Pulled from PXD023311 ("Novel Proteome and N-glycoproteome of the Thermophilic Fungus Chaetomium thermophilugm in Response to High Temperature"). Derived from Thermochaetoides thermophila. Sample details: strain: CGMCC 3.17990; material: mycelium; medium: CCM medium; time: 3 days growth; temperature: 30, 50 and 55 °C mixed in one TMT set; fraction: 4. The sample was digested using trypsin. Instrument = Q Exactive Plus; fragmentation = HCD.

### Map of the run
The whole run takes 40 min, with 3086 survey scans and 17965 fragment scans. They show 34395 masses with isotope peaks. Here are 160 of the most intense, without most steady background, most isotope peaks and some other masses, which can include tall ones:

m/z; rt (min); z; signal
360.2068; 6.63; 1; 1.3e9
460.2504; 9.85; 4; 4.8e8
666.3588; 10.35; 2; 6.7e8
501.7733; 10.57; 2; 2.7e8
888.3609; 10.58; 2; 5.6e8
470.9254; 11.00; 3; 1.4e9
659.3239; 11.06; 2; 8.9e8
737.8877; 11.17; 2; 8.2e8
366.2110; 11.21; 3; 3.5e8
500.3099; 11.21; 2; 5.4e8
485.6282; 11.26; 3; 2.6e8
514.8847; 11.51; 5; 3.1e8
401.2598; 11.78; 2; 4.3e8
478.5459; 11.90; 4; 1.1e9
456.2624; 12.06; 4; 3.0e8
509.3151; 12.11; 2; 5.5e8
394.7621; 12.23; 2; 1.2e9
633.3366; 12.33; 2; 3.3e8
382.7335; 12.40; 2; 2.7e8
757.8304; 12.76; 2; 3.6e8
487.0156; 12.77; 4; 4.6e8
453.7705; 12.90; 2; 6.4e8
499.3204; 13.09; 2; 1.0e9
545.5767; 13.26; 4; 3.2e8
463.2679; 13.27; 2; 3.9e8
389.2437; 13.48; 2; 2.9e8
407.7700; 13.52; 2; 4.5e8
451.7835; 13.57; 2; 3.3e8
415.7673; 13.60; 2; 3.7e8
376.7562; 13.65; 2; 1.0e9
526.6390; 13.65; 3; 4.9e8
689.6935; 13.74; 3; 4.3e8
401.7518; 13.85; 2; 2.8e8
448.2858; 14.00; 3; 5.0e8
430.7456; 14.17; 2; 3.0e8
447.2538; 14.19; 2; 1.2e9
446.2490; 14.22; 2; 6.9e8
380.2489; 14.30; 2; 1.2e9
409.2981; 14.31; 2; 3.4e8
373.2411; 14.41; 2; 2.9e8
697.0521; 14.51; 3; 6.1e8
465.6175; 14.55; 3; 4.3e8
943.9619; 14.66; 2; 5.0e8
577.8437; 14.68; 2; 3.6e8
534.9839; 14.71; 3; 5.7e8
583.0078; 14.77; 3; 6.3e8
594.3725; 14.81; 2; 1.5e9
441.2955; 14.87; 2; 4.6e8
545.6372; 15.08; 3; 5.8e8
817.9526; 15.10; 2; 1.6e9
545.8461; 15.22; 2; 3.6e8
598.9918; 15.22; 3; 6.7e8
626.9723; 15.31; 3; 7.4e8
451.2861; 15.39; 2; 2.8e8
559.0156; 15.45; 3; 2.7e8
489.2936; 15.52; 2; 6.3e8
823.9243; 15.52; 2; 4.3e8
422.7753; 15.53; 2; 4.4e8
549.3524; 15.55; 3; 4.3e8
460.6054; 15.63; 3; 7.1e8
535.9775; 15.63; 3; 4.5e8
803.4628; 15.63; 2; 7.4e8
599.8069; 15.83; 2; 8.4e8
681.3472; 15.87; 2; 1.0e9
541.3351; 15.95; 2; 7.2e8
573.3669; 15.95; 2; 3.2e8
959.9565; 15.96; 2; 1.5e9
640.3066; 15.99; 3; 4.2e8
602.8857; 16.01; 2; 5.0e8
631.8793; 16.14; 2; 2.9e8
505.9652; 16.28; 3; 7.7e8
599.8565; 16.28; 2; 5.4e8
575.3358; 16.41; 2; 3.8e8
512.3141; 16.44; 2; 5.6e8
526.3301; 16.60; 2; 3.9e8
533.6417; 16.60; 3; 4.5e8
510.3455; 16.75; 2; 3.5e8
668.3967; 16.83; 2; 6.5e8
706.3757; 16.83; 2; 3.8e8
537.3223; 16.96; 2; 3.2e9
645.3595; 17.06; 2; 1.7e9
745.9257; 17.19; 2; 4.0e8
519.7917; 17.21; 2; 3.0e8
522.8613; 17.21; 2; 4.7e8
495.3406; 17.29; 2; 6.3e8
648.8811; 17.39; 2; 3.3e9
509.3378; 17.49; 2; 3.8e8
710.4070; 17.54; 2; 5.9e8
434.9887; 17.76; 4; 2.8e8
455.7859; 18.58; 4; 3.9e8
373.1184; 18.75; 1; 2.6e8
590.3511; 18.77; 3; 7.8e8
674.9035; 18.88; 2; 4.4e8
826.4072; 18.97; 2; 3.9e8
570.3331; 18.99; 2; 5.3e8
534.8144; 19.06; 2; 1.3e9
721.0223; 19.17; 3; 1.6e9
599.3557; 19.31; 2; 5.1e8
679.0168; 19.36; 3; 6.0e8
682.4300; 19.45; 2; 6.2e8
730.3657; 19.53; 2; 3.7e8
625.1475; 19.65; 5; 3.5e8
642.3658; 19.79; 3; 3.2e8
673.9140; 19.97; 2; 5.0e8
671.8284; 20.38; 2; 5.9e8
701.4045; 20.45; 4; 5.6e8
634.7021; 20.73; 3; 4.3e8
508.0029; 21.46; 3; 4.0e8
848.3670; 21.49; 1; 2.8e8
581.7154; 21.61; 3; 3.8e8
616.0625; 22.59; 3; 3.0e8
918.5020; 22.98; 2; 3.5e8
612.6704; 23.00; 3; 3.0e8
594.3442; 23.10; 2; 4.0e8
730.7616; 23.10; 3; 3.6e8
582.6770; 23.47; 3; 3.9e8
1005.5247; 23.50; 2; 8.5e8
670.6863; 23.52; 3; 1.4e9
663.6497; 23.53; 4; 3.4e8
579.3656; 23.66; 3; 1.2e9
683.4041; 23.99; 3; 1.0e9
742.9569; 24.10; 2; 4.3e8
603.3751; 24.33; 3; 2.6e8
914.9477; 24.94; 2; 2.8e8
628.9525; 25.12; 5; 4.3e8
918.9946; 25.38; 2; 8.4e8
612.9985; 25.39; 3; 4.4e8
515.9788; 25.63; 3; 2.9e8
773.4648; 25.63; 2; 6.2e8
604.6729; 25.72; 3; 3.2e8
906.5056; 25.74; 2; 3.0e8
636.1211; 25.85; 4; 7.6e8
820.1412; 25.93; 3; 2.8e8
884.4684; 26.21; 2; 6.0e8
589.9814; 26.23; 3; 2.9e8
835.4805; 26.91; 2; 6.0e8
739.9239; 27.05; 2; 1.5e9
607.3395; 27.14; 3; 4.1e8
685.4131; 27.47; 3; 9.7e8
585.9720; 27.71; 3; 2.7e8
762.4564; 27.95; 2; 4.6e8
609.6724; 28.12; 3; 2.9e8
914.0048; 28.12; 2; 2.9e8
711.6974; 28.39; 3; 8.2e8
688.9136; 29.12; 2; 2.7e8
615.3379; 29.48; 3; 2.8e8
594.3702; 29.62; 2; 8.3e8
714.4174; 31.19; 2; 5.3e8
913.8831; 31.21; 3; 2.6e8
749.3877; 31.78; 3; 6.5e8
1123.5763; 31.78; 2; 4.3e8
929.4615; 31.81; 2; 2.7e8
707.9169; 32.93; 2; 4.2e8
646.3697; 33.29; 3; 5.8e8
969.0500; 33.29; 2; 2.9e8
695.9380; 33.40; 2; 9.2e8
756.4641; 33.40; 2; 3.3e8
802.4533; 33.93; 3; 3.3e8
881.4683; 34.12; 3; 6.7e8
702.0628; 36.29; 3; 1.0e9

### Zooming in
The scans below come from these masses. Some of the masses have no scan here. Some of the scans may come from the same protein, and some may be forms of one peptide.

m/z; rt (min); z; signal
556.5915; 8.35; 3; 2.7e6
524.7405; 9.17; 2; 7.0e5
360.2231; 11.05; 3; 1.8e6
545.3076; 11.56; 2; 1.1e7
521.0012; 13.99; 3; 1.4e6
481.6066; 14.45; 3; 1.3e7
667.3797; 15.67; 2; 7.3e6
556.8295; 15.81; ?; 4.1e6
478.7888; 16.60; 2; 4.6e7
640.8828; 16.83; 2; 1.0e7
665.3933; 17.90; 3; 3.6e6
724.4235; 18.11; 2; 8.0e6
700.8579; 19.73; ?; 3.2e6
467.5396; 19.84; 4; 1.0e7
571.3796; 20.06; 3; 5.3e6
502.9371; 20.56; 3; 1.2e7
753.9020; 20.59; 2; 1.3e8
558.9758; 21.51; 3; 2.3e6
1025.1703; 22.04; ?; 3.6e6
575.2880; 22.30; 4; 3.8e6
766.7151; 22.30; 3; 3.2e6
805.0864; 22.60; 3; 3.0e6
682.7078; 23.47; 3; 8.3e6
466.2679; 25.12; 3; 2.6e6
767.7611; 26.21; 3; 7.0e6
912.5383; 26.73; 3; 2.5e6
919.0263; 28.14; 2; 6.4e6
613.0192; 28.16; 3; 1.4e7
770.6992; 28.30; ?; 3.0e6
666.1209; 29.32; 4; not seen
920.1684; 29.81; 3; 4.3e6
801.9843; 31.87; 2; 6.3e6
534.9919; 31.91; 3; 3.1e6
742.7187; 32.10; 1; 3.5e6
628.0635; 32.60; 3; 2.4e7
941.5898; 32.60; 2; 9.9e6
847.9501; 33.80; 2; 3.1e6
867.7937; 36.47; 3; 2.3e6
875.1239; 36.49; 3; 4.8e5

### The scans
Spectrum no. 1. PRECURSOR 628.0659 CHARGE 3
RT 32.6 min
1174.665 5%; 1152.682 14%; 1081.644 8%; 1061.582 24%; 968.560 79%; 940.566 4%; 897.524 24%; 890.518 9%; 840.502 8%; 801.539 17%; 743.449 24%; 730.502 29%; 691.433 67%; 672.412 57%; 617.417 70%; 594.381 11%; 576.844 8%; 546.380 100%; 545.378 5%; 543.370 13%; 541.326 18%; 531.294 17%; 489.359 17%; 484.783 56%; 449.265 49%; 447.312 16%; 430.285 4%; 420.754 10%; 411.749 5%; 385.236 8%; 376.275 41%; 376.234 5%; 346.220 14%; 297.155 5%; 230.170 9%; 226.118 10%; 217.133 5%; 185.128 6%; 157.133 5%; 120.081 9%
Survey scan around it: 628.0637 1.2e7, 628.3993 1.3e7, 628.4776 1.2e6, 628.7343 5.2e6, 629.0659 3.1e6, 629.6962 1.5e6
Proposed peptides:
* (+229.16)-SIIEPAGALAIAGLK(+229.16) - 99%
Source protein: Threonine dehydratase (CTHT_0048140, G0SAX5, Chaetomium thermophilum)
Ion assignments:
ion	m/z
AL-CO internal	157.133
AL internal	185.128
PAG internal	226.118
tag ion	230.170
PAGA internal	297.155
y1+	376.275
b2+	430.285
y2+	489.359
b3+	543.370
y3+	546.380
y4+	617.417
b4+	672.412
y5+	730.502
y6+	801.539
b6+	840.502
b7+	897.524
a8+	940.566
b8+	968.560
b9+	1081.644
b10+	1152.682

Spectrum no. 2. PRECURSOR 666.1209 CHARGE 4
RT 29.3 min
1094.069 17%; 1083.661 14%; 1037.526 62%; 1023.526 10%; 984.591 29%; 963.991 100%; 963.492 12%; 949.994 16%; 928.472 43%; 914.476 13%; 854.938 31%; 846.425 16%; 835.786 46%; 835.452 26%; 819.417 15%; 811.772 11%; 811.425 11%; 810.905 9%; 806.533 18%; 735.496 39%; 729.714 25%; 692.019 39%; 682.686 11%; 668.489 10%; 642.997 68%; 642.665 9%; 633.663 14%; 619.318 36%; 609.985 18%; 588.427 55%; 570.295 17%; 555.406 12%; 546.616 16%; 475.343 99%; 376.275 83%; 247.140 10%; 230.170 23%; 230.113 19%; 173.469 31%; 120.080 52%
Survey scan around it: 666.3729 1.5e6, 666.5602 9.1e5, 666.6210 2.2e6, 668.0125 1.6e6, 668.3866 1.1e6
Proposed peptides: no confident match

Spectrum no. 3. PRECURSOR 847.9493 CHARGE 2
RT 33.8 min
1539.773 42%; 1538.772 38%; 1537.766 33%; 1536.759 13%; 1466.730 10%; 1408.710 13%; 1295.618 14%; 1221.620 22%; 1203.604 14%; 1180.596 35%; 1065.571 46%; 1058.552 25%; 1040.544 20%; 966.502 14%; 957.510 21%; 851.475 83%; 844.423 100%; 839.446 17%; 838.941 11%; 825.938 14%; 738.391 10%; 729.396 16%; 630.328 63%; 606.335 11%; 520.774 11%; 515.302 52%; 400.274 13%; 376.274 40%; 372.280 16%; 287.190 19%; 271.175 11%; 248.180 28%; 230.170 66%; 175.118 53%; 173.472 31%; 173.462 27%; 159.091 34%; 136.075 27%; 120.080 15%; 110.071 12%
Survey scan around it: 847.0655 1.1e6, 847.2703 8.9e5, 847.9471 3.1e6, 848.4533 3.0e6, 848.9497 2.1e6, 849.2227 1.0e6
Proposed peptides:
* (+229.16)-GIDDVDITYWLR - 99%
Source protein: Protein AF-9 homolog (CTHT_0024860, G0S5N1, Chaetomium thermophilum)
Ion assignments:
ion	m/z
Y immonium	136.075
W immonium	159.091
y1+	175.118
tag ion	230.170
y2-NH3+	271.175
b1+	287.190
a2+	372.280
b2+	400.274
b3+	515.302
b4+	630.328
b5+	729.396
y5+	738.391
precursor-H2O++	838.941
precursor-H2O++ isotope	839.446
b6+	844.423
y6+	851.475
b7+	957.510
y7+	966.502
b8-H2O+	1040.544
b8+	1058.552
y8+	1065.571
y9+	1180.596
b9-H2O+	1203.604
b9+	1221.620
y10+	1295.618
y11+	1408.710

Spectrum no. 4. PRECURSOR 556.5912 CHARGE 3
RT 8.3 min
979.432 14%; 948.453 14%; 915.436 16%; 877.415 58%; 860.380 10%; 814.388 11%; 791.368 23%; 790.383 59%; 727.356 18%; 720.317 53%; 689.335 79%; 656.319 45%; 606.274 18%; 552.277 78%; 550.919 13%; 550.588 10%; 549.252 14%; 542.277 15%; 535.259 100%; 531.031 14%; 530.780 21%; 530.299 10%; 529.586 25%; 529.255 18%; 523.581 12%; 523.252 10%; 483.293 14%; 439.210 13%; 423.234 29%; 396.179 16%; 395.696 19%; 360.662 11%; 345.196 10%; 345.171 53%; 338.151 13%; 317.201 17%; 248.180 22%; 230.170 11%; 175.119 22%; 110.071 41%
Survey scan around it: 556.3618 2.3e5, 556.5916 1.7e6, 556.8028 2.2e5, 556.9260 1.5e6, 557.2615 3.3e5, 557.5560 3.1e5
Proposed peptides:
* (+229.16)-DM(+15.99)GGNASTHEFTR - 99%
Source protein: Isocitrate dehydrogenase [NAD] subunit 1, mitochondrial (CTHT_0055800, G0SC38, Chaetomium thermophilum)
Ion assignments:
ion	m/z
H immonium	110.071
y1+	175.119
tag ion	230.170
a1+	317.201
y5++	345.171
b1+	345.196
y6++	395.696
y3+	423.234
y7++	439.210
precursor-CH4SO+++	535.259
b4-CH4SO+	542.277
b3+	549.252
precursor-H2O+++	550.588
precursor-NH3+++	550.919
y4+	552.277
b4+	606.274
b5-CH4SO+	656.319
y5+	689.335
b5+	720.317
b6-CH4SO+	727.356
y6+	790.383
b7-CH4SO+	814.388
b7-H2O+	860.380
y7+	877.415
b8-CH4SO+	915.436
y8+	948.453
b8+	979.432

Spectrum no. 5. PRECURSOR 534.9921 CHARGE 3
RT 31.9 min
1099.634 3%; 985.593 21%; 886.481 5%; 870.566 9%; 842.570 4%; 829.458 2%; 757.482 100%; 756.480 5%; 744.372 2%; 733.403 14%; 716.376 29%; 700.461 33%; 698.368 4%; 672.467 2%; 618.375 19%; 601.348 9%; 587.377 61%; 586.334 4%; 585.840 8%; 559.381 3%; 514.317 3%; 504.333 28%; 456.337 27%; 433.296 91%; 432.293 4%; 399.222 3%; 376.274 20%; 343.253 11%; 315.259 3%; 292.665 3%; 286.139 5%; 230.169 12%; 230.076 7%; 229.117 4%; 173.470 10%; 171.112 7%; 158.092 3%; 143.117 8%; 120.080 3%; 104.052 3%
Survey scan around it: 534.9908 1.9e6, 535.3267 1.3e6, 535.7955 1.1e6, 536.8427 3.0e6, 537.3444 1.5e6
Proposed peptides:
* (+229.16)-ILMLGLDNAGK(+229.16) - 99%
Source protein: Putative ADP-ribosylation factor (CTHT_0022370, G0S432, Chaetomium thermophilum)
Ion assignments:
ion	m/z
M immonium	104.052
LG-CO internal	143.117
LG internal	171.112
LD internal	229.117
DN internal	230.076
tag ion	230.169
GLD internal	286.139
a1+	315.259
b1+	343.253
y1+	376.274
LGLD internal	399.222
y2+	433.296
b2+	456.337
y3+	504.333
a3+	559.381
b3+	587.377
y4-NH3+	601.348
y4+	618.375
a4+	672.467
b4+	700.461
y5-NH3+	716.376
y5+	733.403
b5+	757.482
y6-NH3+	829.458
a6+	842.570
b6+	870.566
y7-NH3+	886.481
b7+	985.593
b8+	1099.634

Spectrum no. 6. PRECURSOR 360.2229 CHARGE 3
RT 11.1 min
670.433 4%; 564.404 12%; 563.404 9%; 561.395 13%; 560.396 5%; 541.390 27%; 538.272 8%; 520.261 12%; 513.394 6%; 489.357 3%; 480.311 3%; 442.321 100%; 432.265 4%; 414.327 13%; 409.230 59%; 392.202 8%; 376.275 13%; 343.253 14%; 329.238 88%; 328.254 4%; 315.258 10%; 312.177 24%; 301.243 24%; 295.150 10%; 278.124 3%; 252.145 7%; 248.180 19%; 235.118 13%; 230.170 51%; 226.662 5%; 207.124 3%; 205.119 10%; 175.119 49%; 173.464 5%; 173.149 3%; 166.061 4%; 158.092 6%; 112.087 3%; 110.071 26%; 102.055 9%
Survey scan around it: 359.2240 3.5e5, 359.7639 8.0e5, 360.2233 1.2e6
Proposed peptides:
* (+229.16)-VIVEPHR - 99%
Source protein: rRNA 2'-O-methyltransferase fibrillarin (CTHT_0067980, G0SGY2, Chaetomium thermophilum)
Ion assignments:
ion	m/z
E immonium	102.055
H immonium	110.071
R-NH3 immonium	112.087
y1-NH3+	158.092
y1+	175.119
y3++	205.119
PH-CO internal	207.124
tag ion	230.170
PH internal	235.118
y2-NH3+	295.150
a1+	301.243
y2+	312.177
b1+	329.238
y3-NH3+	392.202
y3+	409.230
a2+	414.327
b2+	442.321
a3+	513.394
y4-H2O+	520.261
y4+	538.272
b3+	541.390
b4+	670.433

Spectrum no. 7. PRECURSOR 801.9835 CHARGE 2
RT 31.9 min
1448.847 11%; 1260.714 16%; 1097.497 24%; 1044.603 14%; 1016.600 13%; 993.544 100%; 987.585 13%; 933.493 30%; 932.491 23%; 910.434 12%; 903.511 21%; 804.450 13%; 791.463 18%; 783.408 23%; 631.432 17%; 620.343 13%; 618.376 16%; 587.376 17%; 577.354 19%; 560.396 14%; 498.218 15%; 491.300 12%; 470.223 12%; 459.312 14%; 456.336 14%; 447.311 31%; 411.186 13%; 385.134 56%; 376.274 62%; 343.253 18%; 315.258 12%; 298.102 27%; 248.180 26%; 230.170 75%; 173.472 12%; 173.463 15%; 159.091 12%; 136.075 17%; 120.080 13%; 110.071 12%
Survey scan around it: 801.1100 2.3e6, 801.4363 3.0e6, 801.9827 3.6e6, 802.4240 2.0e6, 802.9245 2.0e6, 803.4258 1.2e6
Same neutral mass as scan 5, at another charge and at about the same time. Shared peaks include scan 5's b1+, b2+, b3+, y1+ and y4+.
Proposed peptides:
* (+229.16)-ILMLGLDNAGK(+229.16) - 98%
Source protein: Putative ADP-ribosylation factor (CTHT_0022370, G0S432, Chaetomium thermophilum)
Ion assignments:
ion	m/z
tag ion	230.170
a1+	315.258
b1+	343.253
y1+	376.274
b2+	456.336
b3+	587.376
y4+	618.376
y7+	903.511
y8+	1016.600
y10+	1260.714

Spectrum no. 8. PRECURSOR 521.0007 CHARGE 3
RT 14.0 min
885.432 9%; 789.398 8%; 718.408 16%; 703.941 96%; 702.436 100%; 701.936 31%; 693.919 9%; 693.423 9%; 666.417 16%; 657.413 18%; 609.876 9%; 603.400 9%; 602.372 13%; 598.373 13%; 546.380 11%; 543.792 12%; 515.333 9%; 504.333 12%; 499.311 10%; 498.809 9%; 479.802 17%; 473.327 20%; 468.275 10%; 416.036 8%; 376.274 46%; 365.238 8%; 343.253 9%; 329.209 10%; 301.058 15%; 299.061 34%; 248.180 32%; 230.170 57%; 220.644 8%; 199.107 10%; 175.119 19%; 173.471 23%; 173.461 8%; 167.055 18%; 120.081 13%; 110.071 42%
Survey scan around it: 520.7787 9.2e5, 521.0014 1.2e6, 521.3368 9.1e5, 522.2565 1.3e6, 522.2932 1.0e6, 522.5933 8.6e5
Proposed peptides:
* (+229.16)-LK(+229.16)EEVQK(+229.16) - 70%
* another sequence or form - 30%
Source protein: Protein AF-9 homolog (CTHT_0024860, G0S5N1, Chaetomium thermophilum), if the peptide is right
Ion assignments:
ion	m/z
tag ion	230.170
b1+	343.253
y1+	376.274
b4++	479.802
y2+	504.333
y3+	603.400
y6++	609.876

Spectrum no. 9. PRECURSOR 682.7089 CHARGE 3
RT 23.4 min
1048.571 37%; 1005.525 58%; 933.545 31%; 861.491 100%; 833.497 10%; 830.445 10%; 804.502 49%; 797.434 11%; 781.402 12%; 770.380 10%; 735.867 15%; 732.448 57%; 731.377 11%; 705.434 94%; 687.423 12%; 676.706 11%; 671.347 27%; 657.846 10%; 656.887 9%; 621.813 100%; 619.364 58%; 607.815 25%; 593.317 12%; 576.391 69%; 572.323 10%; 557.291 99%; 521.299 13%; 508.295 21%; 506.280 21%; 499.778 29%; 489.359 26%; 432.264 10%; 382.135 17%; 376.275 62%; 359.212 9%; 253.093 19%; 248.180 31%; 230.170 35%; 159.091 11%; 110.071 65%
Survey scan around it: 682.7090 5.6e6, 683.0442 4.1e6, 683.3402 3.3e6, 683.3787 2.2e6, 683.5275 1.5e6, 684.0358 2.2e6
Proposed peptides:
* (+229.16)-EFIIEHDEVESIK(+229.16) - 99%
Source protein: Protein kinase C-like (CTHT_0037100, G0S7P8, Chaetomium thermophilum)
Ion assignments:
ion	m/z
H immonium	110.071
tag ion	230.170
HD internal	253.093
b1+	359.212
y1+	376.275
EHD internal	382.135
y2+	489.359
b6++	499.778
b2+	506.280
b7++	557.291
y3+	576.391
y8++	593.317
b3+	619.364
b8++	621.813
y9++	657.846
b9++	671.347
precursor-H2O+++	676.706
y4-H2O+	687.423
y4+	705.434
b4+	732.448
b10++	735.867
b11-H2O++	770.380
y5+	804.502
a5+	833.497
b5+	861.491
y6+	933.545
y7+	1048.571

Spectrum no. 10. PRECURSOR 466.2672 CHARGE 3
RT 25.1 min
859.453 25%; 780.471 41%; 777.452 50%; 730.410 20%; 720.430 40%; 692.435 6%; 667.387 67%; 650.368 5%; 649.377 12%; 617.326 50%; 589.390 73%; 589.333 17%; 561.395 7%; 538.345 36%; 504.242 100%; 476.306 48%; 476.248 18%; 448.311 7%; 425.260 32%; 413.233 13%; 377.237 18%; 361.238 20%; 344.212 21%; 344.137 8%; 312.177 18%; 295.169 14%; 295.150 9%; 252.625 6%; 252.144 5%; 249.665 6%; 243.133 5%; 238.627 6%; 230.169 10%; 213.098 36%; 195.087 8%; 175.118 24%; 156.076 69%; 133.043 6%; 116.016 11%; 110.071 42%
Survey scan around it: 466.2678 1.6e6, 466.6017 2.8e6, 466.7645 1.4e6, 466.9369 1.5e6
Proposed peptides:
* (+229.16)-NC(+57.02)ILEILHR - 99%
Source protein: Non-specific serine/threonine protein kinase (CTHT_0029300, G0S842, Chaetomium thermophilum)
Ion assignments:
ion	m/z
H immonium	110.071
C(cam) immonium	133.043
y1+	175.118
tag ion	230.169
LE internal	243.133
y2-NH3+	295.150
y2+	312.177
b1+	344.212
y3+	425.260
a2+	476.248
b2+	504.242
y4+	538.345
a3+	589.333
b3+	617.326
y5-H2O+	649.377
y5+	667.387
b4+	730.410
y6+	780.471
b5+	859.453

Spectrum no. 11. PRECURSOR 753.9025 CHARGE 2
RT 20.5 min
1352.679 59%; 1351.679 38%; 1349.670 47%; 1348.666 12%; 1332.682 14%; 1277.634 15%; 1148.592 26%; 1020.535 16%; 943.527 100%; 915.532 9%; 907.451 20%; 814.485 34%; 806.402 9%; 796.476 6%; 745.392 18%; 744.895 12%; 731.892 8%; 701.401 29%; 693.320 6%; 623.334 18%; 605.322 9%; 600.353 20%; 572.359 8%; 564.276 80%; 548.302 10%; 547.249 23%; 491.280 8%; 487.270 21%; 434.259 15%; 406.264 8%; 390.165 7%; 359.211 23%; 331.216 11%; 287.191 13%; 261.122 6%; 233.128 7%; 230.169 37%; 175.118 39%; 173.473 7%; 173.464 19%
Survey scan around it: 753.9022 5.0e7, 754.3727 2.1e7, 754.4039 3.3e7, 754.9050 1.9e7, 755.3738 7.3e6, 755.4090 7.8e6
Proposed peptides:
* (+229.16)-EQLTLEPYER - 99%
Source protein: rRNA 2'-O-methyltransferase fibrillarin (CTHT_0067980, G0SGY2, Chaetomium thermophilum)
Ion assignments:
ion	m/z
y1+	175.118
tag ion	230.169
PY-CO internal	233.128
PY internal	261.122
a1+	331.216
b1+	359.211
EPY internal	390.165
b2+	487.270
y4-NH3+	547.249
y4+	564.276
a3+	572.359
b3+	600.353
y5+	693.320
b4+	701.401
precursor-H2O++	744.895
precursor-NH3++	745.392
b5-H2O+	796.476
y6+	806.402
b5+	814.485
y7+	907.451
a6+	915.532
b6+	943.527
y8+	1020.535
y9+	1148.592
b9+	1332.682

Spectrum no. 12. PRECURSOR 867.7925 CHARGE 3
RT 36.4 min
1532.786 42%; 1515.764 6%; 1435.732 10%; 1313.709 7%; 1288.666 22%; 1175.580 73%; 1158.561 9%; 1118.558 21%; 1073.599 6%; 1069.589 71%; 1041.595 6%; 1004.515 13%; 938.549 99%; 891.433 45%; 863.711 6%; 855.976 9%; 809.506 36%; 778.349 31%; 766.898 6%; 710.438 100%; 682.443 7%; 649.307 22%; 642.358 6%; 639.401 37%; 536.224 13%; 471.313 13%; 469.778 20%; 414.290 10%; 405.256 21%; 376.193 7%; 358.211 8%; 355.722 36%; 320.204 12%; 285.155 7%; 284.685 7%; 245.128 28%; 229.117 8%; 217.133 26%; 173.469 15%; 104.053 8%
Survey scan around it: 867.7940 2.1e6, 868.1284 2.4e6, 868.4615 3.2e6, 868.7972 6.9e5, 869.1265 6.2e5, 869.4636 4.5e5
Proposed peptides:
* (+229.16)-ALGPAAVEMPFIGNLLELC(+57.02)SNR - 99%
Source protein: Importin N-terminal domain-containing protein (CTHT_0048410, G0SB02, Chaetomium thermophilum)
Ion assignments:
ion	m/z
M immonium	104.053
PF-CO internal	217.133
VE internal	229.117
PF internal	245.128
IGN internal	285.155
PFI internal	358.211
y3+	376.193
b2+	414.290
b3+	471.313
y4+	536.224
b5+	639.401
PFIGNL internal	642.358
y5+	649.307
a6+	682.443
b6+	710.438
y13++	766.898
y6+	778.349
b7+	809.506
y7+	891.433
b8+	938.549
y8+	1004.515
a9+	1041.595
b9+	1069.589
y9+	1118.558
y10-NH3+	1158.561
y10+	1175.580
y11+	1288.666
b11+	1313.709
y12+	1435.732
y13-NH3+	1515.764
y13+	1532.786

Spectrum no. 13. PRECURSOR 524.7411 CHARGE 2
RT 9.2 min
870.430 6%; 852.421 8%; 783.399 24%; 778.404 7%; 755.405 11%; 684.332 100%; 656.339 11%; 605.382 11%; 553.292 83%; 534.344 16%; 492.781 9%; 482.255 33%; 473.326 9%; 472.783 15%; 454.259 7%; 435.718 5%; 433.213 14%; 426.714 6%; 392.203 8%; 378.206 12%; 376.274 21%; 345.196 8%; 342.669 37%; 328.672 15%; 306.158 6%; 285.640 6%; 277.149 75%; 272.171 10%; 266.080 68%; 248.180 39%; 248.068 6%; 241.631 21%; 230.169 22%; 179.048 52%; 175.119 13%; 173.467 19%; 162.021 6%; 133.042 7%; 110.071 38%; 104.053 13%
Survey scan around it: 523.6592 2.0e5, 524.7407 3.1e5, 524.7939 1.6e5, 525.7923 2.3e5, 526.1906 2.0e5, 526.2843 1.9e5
Proposed peptides:
* (+229.16)-DHAMVSC(+57.02) - 99%
Source protein: rRNA 2'-O-methyltransferase fibrillarin (CTHT_0067980, G0SGY2, Chaetomium thermophilum)
Ion assignments:
ion	m/z
M immonium	104.053
H immonium	110.071
C(cam) immonium	133.042
y1+	179.048
tag ion	230.169
y2-H2O+	248.068
y2+	266.080
b4++	342.669
b1+	345.196
b5++	392.203
b6-H2O++	426.714
b6++	435.718
a2+	454.259
b2+	482.255
b3+	553.292
a4+	656.339
b4+	684.332
a5+	755.405
b5+	783.399
b6-H2O+	852.421
b6+	870.430

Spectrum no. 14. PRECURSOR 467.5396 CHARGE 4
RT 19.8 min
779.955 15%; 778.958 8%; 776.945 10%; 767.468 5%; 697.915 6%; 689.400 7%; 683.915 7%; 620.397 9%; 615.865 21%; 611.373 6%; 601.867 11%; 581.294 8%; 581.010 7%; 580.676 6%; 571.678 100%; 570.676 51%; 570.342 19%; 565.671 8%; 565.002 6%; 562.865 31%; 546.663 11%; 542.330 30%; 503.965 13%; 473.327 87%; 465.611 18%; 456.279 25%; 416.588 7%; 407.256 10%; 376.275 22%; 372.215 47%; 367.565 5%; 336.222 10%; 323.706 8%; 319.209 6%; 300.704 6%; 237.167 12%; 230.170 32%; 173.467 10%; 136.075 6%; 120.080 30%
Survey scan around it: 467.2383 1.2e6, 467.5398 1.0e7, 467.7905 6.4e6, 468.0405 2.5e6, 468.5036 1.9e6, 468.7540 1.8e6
Proposed peptides:
* (+229.16)-LREDK(+229.16)FFPK(+229.16) - 99%
Source protein: rRNA 2'-O-methyltransferase fibrillarin (CTHT_0067980, G0SGY2, Chaetomium thermophilum)
Ion assignments:
ion	m/z
F immonium	120.080
tag ion	230.170
y2++	237.167
b5+++	367.565
b4++	372.215
y1+	376.275
b6+++	416.588
b7+++	465.611
y2+	473.327
b5-NH3++	542.330
y5++	562.865
b3-NH3+	611.373
b6-NH3++	615.865
y3+	620.397
b7-NH3++	689.400
b7++	697.915
y4+	767.468

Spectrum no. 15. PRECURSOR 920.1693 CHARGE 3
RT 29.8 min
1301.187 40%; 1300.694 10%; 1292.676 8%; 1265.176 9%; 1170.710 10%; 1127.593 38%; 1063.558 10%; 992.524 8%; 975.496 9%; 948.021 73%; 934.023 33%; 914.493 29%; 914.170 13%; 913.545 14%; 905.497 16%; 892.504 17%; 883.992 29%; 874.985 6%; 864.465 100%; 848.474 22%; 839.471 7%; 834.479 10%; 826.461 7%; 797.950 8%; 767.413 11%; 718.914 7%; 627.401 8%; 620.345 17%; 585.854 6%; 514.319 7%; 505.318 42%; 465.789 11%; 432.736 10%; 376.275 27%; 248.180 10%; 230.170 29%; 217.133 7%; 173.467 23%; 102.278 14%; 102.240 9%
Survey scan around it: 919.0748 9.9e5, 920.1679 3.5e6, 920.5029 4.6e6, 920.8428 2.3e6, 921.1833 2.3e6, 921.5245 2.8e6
Proposed peptides:
* (+229.16)-GVQIFRPFVYGTTAQPFDEK(+229.16) - 99%
Source protein: Protein AF-9 homolog (CTHT_0024860, G0S5N1, Chaetomium thermophilum)
Ion assignments:
ion	m/z
tag ion	230.170
y1+	376.275
y5++	432.736
b6++	465.789
y2+	505.318
b3+	514.319
y3+	620.345
b4+	627.401
b10++	718.914
y4+	767.413
b12++	797.950
b13-H2O++	839.471
b13++	848.474
y5+	864.465
b14-H2O++	874.985
b14++	883.992
b6-NH3+	913.545
precursor-H2O+++	914.170
precursor-NH3+++	914.493
b15++	948.021
y6-NH3+	975.496
y6+	992.524
y7+	1063.558
b18++	1127.593

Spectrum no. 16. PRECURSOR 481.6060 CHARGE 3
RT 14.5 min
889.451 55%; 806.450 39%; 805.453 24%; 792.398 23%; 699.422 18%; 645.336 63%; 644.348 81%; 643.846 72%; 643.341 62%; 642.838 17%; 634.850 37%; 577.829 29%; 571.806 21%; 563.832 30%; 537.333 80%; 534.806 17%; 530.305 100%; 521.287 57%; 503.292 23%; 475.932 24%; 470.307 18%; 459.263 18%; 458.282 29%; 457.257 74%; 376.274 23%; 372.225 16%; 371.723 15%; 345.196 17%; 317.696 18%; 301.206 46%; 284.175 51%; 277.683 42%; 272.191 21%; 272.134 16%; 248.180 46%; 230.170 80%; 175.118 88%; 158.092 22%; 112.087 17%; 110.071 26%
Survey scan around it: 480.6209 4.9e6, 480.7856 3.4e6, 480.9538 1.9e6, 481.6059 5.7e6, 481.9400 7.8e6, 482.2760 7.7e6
Proposed peptides:
* (+229.16)-APRPFDAGLNR - 99%
Source protein: Protein kinase C-like (CTHT_0037100, G0S7P8, Chaetomium thermophilum)
Ion assignments:
ion	m/z
R-NH3 immonium	112.087
y1-NH3+	158.092
y1+	175.118
tag ion	230.170
y2-NH3+	272.134
b3++	277.683
b1+	301.206
b4-NH3++	317.696
b6++	457.257
y4+	459.263
precursor-NH3+++	475.932
b8++	521.287
y5+	530.305
b3-NH3+	537.333
y10++	571.806
b9++	577.829
b10++	634.850
y6+	645.336
y7+	792.398
y8+	889.451

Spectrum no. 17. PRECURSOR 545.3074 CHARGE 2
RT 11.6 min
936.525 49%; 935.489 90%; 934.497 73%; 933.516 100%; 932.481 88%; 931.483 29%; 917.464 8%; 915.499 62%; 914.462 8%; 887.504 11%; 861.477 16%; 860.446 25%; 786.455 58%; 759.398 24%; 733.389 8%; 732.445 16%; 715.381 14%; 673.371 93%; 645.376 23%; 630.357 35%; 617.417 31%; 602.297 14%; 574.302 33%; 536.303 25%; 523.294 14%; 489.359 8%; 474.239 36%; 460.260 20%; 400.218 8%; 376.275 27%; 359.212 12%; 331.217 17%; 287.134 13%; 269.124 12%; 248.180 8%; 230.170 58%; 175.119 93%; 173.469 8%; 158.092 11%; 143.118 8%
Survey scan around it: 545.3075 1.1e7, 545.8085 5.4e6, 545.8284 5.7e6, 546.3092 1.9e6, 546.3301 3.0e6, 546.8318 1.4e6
Proposed peptides:
* (+229.16)-TEGGVLER - 99%
Source protein: Protein AF-9 homolog (CTHT_0024860, G0S5N1, Chaetomium thermophilum)
Ion assignments:
ion	m/z
y1-NH3+	158.092
y1+	175.119
tag ion	230.170
y2-NH3+	287.134
b1+	331.217
y3-NH3+	400.218
b2+	460.260
precursor-H2O++	536.303
b4+	574.302
y6+	630.357
a5+	645.376
b5+	673.371
y7+	759.398
b6+	786.455
a7+	887.504
b7+	915.499

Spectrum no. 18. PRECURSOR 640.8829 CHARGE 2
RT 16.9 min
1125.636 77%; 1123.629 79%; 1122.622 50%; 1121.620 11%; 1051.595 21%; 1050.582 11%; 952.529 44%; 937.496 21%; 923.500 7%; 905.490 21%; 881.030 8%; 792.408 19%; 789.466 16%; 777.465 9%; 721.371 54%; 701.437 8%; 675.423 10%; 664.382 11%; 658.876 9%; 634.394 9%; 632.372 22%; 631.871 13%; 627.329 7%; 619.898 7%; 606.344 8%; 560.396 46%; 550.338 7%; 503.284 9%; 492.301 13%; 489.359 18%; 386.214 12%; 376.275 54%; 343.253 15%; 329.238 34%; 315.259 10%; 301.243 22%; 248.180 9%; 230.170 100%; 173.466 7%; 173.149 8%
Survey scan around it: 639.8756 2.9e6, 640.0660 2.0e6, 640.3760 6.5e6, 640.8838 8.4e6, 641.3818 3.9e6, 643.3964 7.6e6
Proposed peptides:
* (+229.16)-VYNDAIK(+229.16) - 99%
Source protein: Importin N-terminal domain-containing protein (CTHT_0048410, G0SB02, Chaetomium thermophilum)
Ion assignments:
ion	m/z
tag ion	230.170
a1+	301.243
b1+	329.238
y1+	376.275
y2+	489.359
b2+	492.301
y3+	560.396
b3+	606.344
precursor-NH3++	632.372
y4+	675.423
b4+	721.371
y5+	789.466
b5+	792.408
b6+	905.490
y6+	952.529

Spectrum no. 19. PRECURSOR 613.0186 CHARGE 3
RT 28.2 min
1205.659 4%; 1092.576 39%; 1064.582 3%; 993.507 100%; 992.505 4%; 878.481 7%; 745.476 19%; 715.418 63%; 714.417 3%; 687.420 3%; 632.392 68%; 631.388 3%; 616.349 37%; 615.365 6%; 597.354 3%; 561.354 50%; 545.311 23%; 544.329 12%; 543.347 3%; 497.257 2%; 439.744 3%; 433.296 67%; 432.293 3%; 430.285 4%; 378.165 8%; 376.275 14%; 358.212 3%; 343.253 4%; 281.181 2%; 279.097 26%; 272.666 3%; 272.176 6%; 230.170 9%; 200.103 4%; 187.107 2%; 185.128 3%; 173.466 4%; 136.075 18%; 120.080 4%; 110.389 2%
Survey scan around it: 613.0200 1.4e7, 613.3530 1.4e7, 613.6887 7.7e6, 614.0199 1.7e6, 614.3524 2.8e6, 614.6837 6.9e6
Proposed peptides:
* (+229.16)-ISN(+0.98)AVYDVIAQGK(+229.16) - 99%
Source protein: Isocitrate dehydrogenase [NAD] subunit 1, mitochondrial (CTHT_0055800, G0SC38, Chaetomium thermophilum)
Ion assignments:
ion	m/z
Y immonium	136.075
IA internal	185.128
AQ internal	200.103
tag ion	230.170
y3-NH3++	272.666
YD internal	279.097
y3++	281.181
b1+	343.253
y1+	376.275
VYD internal	378.165
b2+	430.285
y2+	433.296
y3-H2O+	543.347
y3-NH3+	544.329
b3+	545.311
y3+	561.354
y4-NH3+	615.365
b4+	616.349
y4+	632.392
a5+	687.420
b5+	715.418
y5+	745.476
b6+	878.481
b7+	993.507
a8+	1064.582
b8+	1092.576
b9+	1205.659

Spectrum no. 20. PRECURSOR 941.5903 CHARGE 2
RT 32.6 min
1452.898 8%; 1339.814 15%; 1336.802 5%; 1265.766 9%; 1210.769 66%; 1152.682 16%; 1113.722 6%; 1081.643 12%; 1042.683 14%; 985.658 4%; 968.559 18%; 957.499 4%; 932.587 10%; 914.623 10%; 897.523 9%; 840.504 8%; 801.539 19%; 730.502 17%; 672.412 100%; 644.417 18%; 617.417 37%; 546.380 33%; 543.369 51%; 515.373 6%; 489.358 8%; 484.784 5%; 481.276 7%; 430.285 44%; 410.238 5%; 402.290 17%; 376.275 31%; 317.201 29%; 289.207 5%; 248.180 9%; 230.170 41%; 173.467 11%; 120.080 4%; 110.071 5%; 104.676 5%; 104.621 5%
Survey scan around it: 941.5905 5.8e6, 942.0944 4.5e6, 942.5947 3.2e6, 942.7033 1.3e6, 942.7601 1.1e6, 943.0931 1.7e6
The same neutral mass as scan 1, in a different charge state and at about the same time. Recurring here: scan 1's b9+, b10+, y1+, y2+, y3+, y4+, y5+ and y6+.
Proposed peptides:
* (+229.16)-SIIEPAGALAIAGLK(+229.16) - 99%
Source protein: Threonine dehydratase (CTHT_0048140, G0SAX5, Chaetomium thermophilum)
Ion assignments:
ion	m/z
tag ion	230.170
a1+	289.207
b1+	317.201
y1+	376.275
a2+	402.290
PAGAL internal	410.238
b2+	430.285
PAGALA internal	481.276
y2+	489.358
a3+	515.373
b3+	543.369
y3+	546.380
y4+	617.417
a4+	644.417
b4+	672.412
y5+	730.502
y6+	801.539
b6+	840.504
b7+	897.523
y7+	914.623
precursor-H2O++	932.587
b8+	968.559
y8+	985.658
y9+	1042.683
b9+	1081.643
y10+	1113.722
b10+	1152.682
y11+	1210.769
b11+	1265.766
b12+	1336.802
y12+	1339.814
y13+	1452.898

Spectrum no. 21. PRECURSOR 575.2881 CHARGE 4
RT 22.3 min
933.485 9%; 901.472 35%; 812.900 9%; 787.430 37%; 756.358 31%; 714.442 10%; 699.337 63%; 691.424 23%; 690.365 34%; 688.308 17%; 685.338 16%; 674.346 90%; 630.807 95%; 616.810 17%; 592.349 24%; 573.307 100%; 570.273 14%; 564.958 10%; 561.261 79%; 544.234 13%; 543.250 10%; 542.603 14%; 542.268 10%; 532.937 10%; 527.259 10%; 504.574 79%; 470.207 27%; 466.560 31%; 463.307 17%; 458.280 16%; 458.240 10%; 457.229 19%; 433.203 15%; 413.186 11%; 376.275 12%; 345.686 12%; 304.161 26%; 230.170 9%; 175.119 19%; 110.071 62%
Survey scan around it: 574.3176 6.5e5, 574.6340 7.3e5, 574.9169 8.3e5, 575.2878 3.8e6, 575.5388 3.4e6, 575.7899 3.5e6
Proposed peptides:
* (+229.16)-IDDC(+57.02)REELHNLLQEER - 99%
Source protein: Putative ADP-ribosylation factor (CTHT_0022370, G0S432, Chaetomium thermophilum)
Ion assignments:
ion	m/z
H immonium	110.071
y1+	175.119
tag ion	230.170
y2+	304.161
y3+	433.203
b2+	458.280
b9+++	466.560
b10+++	504.574
b11+++	542.268
b11+++ isotope	542.603
y4-H2O+	543.250
y4-NH3+	544.234
y4+	561.261
b3+	573.307
b8++	630.807
y5+	674.346
b9++	699.337
b10++	756.358
y6+	787.430
b11++	812.900
y7+	901.472

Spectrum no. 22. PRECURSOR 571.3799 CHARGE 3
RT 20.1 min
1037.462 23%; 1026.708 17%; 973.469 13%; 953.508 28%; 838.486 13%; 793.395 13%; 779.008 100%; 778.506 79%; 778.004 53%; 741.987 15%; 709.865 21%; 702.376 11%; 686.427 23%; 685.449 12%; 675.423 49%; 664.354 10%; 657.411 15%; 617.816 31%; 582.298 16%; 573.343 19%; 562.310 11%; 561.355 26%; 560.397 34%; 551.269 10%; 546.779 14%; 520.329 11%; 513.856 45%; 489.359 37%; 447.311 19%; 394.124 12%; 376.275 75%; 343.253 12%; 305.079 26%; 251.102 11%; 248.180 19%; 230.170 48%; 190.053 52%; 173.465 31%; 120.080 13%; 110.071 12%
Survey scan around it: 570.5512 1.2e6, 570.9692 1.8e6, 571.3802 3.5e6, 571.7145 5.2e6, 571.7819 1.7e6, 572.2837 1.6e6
Proposed peptides:
* (+229.16)-LTEIPK(+229.16)PVK(+229.16) - 60%
* another sequence or form - 40%
Source protein: Non-specific serine/threonine protein kinase (CTHT_0029300, G0S842, Chaetomium thermophilum), if the peptide is right
Ion assignments:
ion	m/z
tag ion	230.170
b1+	343.253
y1+	376.275
y5++	513.856
b3+	573.343
y8++	685.449
b4+	686.427
y5+	1026.708

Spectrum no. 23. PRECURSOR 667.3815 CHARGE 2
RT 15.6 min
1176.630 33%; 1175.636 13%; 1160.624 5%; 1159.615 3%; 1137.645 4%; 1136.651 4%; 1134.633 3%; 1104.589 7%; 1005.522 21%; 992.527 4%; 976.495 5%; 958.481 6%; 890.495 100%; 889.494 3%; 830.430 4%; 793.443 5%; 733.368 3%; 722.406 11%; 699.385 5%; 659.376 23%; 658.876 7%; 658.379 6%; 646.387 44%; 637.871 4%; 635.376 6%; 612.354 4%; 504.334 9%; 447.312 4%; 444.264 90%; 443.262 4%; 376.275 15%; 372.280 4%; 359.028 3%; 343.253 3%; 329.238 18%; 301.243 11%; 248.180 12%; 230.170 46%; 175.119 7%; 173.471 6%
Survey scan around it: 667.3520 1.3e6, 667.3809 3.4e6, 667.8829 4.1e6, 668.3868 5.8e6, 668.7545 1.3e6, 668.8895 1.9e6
Proposed peptides:
* (+229.16)-VDPASMQK(+229.16) - 99%
Source protein: Uncharacterized protein (CTHT_0011070, G0S0S5, Chaetomium thermophilum)
Ion assignments:
ion	m/z
tag ion	230.170
a1+	301.243
b1+	329.238
y1+	376.275
b2+	444.264
y2+	504.334
b4+	612.354
y3+	635.376
precursor-H2O++	658.379
precursor-H2O++ isotope	658.876
b5+	699.385
y4+	722.406
y5+	793.443
b6+	830.430
y6+	890.495
b7+	958.481
y7+	1005.522

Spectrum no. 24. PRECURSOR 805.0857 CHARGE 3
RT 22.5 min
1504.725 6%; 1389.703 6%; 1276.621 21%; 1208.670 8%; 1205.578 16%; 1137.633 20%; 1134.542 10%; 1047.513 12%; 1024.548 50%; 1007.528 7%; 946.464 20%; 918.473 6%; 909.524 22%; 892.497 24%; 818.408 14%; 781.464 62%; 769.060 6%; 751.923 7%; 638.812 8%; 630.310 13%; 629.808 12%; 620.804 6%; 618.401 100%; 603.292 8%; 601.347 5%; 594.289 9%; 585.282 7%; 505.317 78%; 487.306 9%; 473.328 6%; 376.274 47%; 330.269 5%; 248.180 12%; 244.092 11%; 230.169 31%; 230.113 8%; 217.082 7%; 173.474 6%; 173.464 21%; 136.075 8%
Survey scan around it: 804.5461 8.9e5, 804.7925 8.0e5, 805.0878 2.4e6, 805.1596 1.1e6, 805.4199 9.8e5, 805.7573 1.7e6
Proposed peptides:
* TDEDK(+229.16)QTSAALDQYLEK(+229.16) - 99%
Source protein: Importin N-terminal domain-containing protein (CTHT_0048410, G0SB02, Chaetomium thermophilum)
Ion assignments:
ion	m/z
Y immonium	136.075
b2+	217.082
QT internal	230.113
tag ion	230.169
DQ internal	244.092
y1+	376.274
y2-H2O+	487.306
y2+	505.317
b9-H2O++	594.289
DK(+229.16)Q internal	601.347
b9++	603.292
y3+	618.401
b10-H2O++	629.808
b10-H2O++ isotope	630.310
b10++	638.812
y4+	781.464
b5+	818.408
y5-NH3+	892.497
y5+	909.524
a6+	918.473
b6+	946.464
y6-NH3+	1007.528
y6+	1024.548
b7+	1047.513
b8+	1134.542
y7+	1137.633
b9+	1205.578
y8+	1208.670
b10+	1276.621
b11+	1389.703
b12+	1504.725

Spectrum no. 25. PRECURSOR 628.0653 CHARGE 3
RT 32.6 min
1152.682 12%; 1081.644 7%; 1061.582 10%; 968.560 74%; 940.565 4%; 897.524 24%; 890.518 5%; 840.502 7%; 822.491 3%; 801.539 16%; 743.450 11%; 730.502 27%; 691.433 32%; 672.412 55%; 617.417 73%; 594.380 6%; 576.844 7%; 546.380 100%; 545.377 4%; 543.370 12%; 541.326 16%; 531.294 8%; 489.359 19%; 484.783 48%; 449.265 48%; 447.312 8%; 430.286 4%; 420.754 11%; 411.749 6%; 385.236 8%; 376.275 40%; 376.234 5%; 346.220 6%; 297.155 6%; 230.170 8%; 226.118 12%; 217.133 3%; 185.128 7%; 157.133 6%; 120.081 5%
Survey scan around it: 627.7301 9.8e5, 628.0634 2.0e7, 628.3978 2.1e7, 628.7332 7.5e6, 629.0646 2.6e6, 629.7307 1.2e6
The same precursor as scan 1 and at about the same time. Shared peaks include scan 1's b9+, b10+, y1+, y2+, y3+, y4+, y5+ and y6+.
Proposed peptides:
* (+229.16)-SIIEPAGALAIAGLK(+229.16) - 99%
Source protein: Threonine dehydratase (CTHT_0048140, G0SAX5, Chaetomium thermophilum)
Ion assignments:
ion	m/z
AL-CO internal	157.133
AL internal	185.128
PAG internal	226.118
tag ion	230.170
PAGA internal	297.155
y1+	376.275
b2+	430.286
y2+	489.359
b3+	543.370
y3+	546.380
y4+	617.417
b4+	672.412
y5+	730.502
y6+	801.539
b6-H2O+	822.491
b6+	840.502
b7+	897.524
a8+	940.565
b8+	968.560
b9+	1081.644
b10+	1152.682

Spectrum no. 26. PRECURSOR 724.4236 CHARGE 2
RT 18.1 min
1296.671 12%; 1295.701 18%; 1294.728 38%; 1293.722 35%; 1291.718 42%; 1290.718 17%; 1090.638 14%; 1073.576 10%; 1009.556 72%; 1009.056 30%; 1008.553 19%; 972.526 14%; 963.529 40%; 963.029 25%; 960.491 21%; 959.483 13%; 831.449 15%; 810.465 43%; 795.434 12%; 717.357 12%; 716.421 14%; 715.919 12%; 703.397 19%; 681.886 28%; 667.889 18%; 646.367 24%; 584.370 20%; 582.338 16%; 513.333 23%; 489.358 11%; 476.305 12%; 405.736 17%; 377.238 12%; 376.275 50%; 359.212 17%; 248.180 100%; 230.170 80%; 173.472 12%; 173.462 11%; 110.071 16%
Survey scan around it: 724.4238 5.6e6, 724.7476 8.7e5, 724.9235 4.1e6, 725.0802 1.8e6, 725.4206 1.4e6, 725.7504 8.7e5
Proposed peptides:
* (+229.16)-ETEQLEIK(+229.16) - 90%
Source protein: Protein AF-9 homolog (CTHT_0024860, G0S5N1, Chaetomium thermophilum)
Ion assignments:
ion	m/z
tag ion	230.170
b1+	359.212
y1+	376.275
y2+	489.358
b4+	717.357
b6+	959.483

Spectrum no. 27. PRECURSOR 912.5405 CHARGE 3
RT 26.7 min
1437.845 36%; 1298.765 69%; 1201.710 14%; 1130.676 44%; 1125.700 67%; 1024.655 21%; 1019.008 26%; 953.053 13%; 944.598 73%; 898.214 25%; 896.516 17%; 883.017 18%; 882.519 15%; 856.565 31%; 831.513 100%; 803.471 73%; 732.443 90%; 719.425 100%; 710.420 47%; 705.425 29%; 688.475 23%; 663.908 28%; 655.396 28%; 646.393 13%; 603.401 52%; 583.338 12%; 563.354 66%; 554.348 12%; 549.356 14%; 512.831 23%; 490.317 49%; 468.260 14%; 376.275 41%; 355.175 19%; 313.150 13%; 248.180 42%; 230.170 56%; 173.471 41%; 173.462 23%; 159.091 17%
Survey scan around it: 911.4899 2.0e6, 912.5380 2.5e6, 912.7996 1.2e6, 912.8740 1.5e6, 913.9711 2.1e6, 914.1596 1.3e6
Proposed peptides:
* (+229.16)-TK(+229.16)PAPATPSQPAWLVELNK(+229.16) - 99%
Source protein: Putative ADP-ribosylation factor (CTHT_0022370, G0S432, Chaetomium thermophilum)
Ion assignments:
ion	m/z
W immonium	159.091
tag ion	230.170
PSQ internal	313.150
PAW internal	355.175
y1+	376.275
PAWL internal	468.260
y2+	490.317
b6++	512.831
b7-H2O++	554.348
b7++	563.354
y3+	603.401
b9-H2O++	646.393
b9++	655.396
b2+	688.475
b10-H2O++	710.420
b10++	719.425
y4+	732.443
b12++	803.471
y5+	831.513
b4+	856.565
b13++	896.516
y6+	944.598
b14++	953.053
b6+	1024.655
b7+	1125.700
y7+	1130.676
y8+	1201.710
y9+	1298.765
b10+	1437.845

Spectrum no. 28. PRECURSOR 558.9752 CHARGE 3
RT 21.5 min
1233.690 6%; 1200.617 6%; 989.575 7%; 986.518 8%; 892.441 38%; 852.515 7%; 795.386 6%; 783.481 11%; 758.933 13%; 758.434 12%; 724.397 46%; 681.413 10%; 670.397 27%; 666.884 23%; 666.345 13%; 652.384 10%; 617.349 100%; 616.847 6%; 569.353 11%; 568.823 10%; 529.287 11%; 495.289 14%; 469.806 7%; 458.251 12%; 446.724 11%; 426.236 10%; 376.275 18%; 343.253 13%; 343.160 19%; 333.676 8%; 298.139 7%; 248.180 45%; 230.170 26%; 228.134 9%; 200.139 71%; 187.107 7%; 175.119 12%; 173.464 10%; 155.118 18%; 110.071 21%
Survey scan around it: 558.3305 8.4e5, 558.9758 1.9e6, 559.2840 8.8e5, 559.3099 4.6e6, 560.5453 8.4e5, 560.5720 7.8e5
Proposed peptides:
* (+229.16)-IPETIPEHAPWR - 99%
Source protein: Histone deacetylase (CTHT_0053770, G0SBJ2, Chaetomium thermophilum)
Ion assignments:
ion	m/z
H immonium	110.071
y1+	175.119
tag ion	230.170
y5++	333.676
b1+	343.253
y7++	446.724
y3+	458.251
y4+	529.287
b3+	569.353
b4-H2O+	652.384
y5+	666.345
b4+	670.397
b5+	783.481
y6+	795.386
y7+	892.441

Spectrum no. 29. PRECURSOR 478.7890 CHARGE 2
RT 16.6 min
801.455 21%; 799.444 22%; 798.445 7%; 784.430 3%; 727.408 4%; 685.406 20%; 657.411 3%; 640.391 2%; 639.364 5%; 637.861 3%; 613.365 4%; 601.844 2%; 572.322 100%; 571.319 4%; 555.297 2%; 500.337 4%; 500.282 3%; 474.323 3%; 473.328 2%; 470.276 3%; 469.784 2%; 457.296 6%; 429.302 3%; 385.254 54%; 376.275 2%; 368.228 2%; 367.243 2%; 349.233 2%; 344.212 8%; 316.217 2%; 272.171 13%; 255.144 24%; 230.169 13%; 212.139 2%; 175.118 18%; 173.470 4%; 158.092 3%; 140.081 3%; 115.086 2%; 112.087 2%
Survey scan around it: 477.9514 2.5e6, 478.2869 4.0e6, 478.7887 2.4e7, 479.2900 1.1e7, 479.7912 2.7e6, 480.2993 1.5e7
Proposed peptides: unknown

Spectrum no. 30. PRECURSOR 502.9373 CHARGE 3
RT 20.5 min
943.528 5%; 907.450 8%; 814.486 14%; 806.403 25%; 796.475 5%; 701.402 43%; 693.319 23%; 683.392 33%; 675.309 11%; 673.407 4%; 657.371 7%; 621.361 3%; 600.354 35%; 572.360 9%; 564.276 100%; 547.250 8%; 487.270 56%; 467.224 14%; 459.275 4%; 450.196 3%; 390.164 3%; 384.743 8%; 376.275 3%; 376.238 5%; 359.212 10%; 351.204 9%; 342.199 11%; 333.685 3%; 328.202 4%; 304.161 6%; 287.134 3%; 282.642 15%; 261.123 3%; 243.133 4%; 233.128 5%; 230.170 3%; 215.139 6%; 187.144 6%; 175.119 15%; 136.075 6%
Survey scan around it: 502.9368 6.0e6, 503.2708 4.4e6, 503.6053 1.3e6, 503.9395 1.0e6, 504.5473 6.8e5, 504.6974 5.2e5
The same neutral mass as scan 11, in a different charge state and at about the same time. The peaks in common include scan 11's b4+, b5+, b6+, y1+, y4+, y5+, y6+ and y7+.
Proposed peptides:
* (+229.16)-EQLTLEPYER - 99%
Source protein: rRNA 2'-O-methyltransferase fibrillarin (CTHT_0067980, G0SGY2, Chaetomium thermophilum)
Ion assignments:
ion	m/z
Y immonium	136.075
y1+	175.119
LT-CO internal	187.144
LT internal	215.139
tag ion	230.170
PY-CO internal	233.128
LE internal	243.133
PY internal	261.123
y4++	282.642
y2-NH3+	287.134
y2+	304.161
b1+	359.212
EPY internal	390.164
y3-NH3+	450.196
a2+	459.275
y3+	467.224
b2+	487.270
y4-NH3+	547.250
y4+	564.276
a3+	572.360
b3+	600.354
a4+	673.407
y5-H2O+	675.309
b4-H2O+	683.392
y5+	693.319
b4+	701.402
b5-H2O+	796.475
y6+	806.403
b5+	814.486
y7+	907.450
b6+	943.528

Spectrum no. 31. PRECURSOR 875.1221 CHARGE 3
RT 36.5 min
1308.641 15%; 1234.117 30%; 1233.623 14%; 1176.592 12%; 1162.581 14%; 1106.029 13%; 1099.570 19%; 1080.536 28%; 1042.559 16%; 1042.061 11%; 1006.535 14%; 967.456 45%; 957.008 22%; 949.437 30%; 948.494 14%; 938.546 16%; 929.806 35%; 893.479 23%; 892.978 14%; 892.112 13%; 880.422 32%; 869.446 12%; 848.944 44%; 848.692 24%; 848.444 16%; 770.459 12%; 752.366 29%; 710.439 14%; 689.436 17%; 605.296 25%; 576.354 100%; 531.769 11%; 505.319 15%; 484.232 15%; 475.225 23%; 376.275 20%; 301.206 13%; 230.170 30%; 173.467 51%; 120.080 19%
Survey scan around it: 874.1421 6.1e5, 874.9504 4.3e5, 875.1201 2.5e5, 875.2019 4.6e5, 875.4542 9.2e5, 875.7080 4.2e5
Proposed peptides:
* (+229.16)-ATTK(+229.16)DTRDTAQEEENLIET - 60%
* another sequence or form - 40%
Ion assignments:
ion	m/z
tag ion	230.170
b1+	301.206
precursor-NH3+++	869.446

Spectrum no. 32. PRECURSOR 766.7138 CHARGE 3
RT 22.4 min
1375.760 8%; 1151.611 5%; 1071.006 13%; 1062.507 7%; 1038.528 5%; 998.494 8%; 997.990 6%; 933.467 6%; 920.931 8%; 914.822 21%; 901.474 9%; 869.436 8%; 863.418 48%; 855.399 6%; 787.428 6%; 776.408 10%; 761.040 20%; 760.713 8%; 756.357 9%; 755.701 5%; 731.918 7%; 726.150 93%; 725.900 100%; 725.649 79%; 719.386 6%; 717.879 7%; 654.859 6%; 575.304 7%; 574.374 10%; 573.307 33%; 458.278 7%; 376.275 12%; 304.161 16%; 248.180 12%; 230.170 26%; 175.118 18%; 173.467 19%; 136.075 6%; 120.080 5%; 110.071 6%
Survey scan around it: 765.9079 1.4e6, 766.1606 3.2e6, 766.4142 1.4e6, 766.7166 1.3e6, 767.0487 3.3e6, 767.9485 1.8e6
The same neutral mass as scan 21, at another charge and at about the same time. Recurring here: that scan's b2+, b3+, b10++, y1+, y2+, y6+ and y7+.
Proposed peptides:
* (+229.16)-IDDC(+57.02)REELHNLLQEER - 99%
Source protein: Putative ADP-ribosylation factor (CTHT_0022370, G0S432, Chaetomium thermophilum)
Ion assignments:
ion	m/z
H immonium	110.071
y1+	175.118
tag ion	230.170
y2+	304.161
b2+	458.278
b3+	573.307
b10++	756.357
precursor-H2O+++	760.713
precursor-NH3+++	761.040
y6+	787.428
y13++	863.418
b12++	869.436
y7+	901.474
y14++	920.931
b13++	933.467
b14++	997.990
b14++ isotope	998.494
y8+	1038.528
b15++	1062.507
y9+	1151.611

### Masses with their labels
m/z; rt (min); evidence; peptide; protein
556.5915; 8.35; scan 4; (+229.16)-DM(+15.99)GGNASTHEFTR; Isocitrate dehydrogenase [NAD] subunit 1, mitochondrial (G0SC38)
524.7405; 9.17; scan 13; (+229.16)-DHAMVSC(+57.02); rRNA 2'-O-methyltransferase fibrillarin (G0SGY2)
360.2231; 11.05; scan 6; (+229.16)-VIVEPHR; rRNA 2'-O-methyltransferase fibrillarin (G0SGY2)
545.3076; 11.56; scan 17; (+229.16)-TEGGVLER; Protein AF-9 homolog (G0S5N1)
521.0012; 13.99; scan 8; (+229.16)-LK(+229.16)EEVQK(+229.16) (uncertain); Protein AF-9 homolog (G0S5N1), if the peptide is right
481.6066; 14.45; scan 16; (+229.16)-APRPFDAGLNR; Protein kinase C-like (G0S7P8)
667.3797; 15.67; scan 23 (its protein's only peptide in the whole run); (+229.16)-VDPASMQK(+229.16); Uncharacterized protein (G0S0S5) (rests on one peptide)
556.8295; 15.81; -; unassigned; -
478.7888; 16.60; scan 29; unassigned; -
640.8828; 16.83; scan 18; (+229.16)-VYNDAIK(+229.16); Importin N-terminal domain-containing protein (G0SB02)
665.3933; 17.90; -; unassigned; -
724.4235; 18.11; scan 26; (+229.16)-ETEQLEIK(+229.16); Protein AF-9 homolog (G0S5N1)
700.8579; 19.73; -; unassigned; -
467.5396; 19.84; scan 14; (+229.16)-LREDK(+229.16)FFPK(+229.16); rRNA 2'-O-methyltransferase fibrillarin (G0SGY2)
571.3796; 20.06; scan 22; (+229.16)-LTEIPK(+229.16)PVK(+229.16) (uncertain); Non-specific serine/threonine protein kinase (G0S842), if the peptide is right
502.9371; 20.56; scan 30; (+229.16)-EQLTLEPYER; rRNA 2'-O-methyltransferase fibrillarin (G0SGY2)
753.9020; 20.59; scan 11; (+229.16)-EQLTLEPYER; rRNA 2'-O-methyltransferase fibrillarin (G0SGY2)
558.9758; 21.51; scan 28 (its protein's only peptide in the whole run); (+229.16)-IPETIPEHAPWR; Histone deacetylase (G0SBJ2) (rests on one peptide)
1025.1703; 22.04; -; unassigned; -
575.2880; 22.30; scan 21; (+229.16)-IDDC(+57.02)REELHNLLQEER; Putative ADP-ribosylation factor (G0S432)
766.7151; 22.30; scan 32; (+229.16)-IDDC(+57.02)REELHNLLQEER; Putative ADP-ribosylation factor (G0S432)
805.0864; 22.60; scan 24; TDEDK(+229.16)QTSAALDQYLEK(+229.16); Importin N-terminal domain-containing protein (G0SB02)
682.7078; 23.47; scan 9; (+229.16)-EFIIEHDEVESIK(+229.16); Protein kinase C-like (G0S7P8)
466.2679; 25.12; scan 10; (+229.16)-NC(+57.02)ILEILHR; Non-specific serine/threonine protein kinase (G0S842)
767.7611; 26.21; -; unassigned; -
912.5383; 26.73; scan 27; (+229.16)-TK(+229.16)PAPATPSQPAWLVELNK(+229.16); Putative ADP-ribosylation factor (G0S432)
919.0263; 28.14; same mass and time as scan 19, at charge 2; (+229.16)-ISN(+0.98)AVYDVIAQGK(+229.16); Isocitrate dehydrogenase [NAD] subunit 1, mitochondrial (G0SC38)
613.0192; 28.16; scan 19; (+229.16)-ISN(+0.98)AVYDVIAQGK(+229.16); Isocitrate dehydrogenase [NAD] subunit 1, mitochondrial (G0SC38)
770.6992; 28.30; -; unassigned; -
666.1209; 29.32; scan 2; unassigned; -
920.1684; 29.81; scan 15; (+229.16)-GVQIFRPFVYGTTAQPFDEK(+229.16); Protein AF-9 homolog (G0S5N1)
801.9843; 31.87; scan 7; (+229.16)-ILMLGLDNAGK(+229.16); Putative ADP-ribosylation factor (G0S432)
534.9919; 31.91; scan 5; (+229.16)-ILMLGLDNAGK(+229.16); Putative ADP-ribosylation factor (G0S432)
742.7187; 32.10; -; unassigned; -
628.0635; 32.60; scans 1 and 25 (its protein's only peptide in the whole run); (+229.16)-SIIEPAGALAIAGLK(+229.16); Threonine dehydratase (G0SAX5) (rests on one peptide)
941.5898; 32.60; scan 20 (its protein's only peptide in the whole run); (+229.16)-SIIEPAGALAIAGLK(+229.16); Threonine dehydratase (G0SAX5) (rests on one peptide)
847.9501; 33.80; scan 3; (+229.16)-GIDDVDITYWLR; Protein AF-9 homolog (G0S5N1)
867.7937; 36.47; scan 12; (+229.16)-ALGPAAVEMPFIGNLLELC(+57.02)SNR; Importin N-terminal domain-containing protein (G0SB02)
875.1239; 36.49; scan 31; (+229.16)-ATTK(+229.16)DTRDTAQEEENLIET (uncertain); -

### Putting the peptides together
- Scans 3, 15, 17 and 26: 4 peptides of Protein AF-9 homolog (CTHT_0024860, G0S5N1, Chaetomium thermophilum). These scans cover residues 11-30, 52-63, 213-220 and 237-244 of its 281 residues. Scan 8 may belong here too.
- Scans 4 and 19: 2 peptides of Isocitrate dehydrogenase [NAD] subunit 1, mitochondrial (CTHT_0055800, G0SC38, Chaetomium thermophilum). These scans cover residues 354-366 and 371-383 of its 393 residues.
- Scans 5, 7, 21, 27 and 32: 3 peptides of Putative ADP-ribosylation factor (CTHT_0022370, G0S432, Chaetomium thermophilum). These scans cover residues 17-27, 97-112 and 619-637 of its 1801 residues.
- Scans 6, 11, 13, 14 and 30: 4 peptides of rRNA 2'-O-methyltransferase fibrillarin (CTHT_0067980, G0SGY2, Chaetomium thermophilum). These scans cover residues 71-77 and 279-304 of its 313 residues.
- Scans 9 and 16: 2 peptides of Protein kinase C-like (CTHT_0037100, G0S7P8, Chaetomium thermophilum). These scans cover residues 414-424 and 855-867 of its 1147 residues.
- Scans 12, 18 and 24: 3 peptides of Importin N-terminal domain-containing protein (CTHT_0048410, G0SB02, Chaetomium thermophilum). These scans cover residues 409-430, 546-562 and 620-626 of its 1283 residues.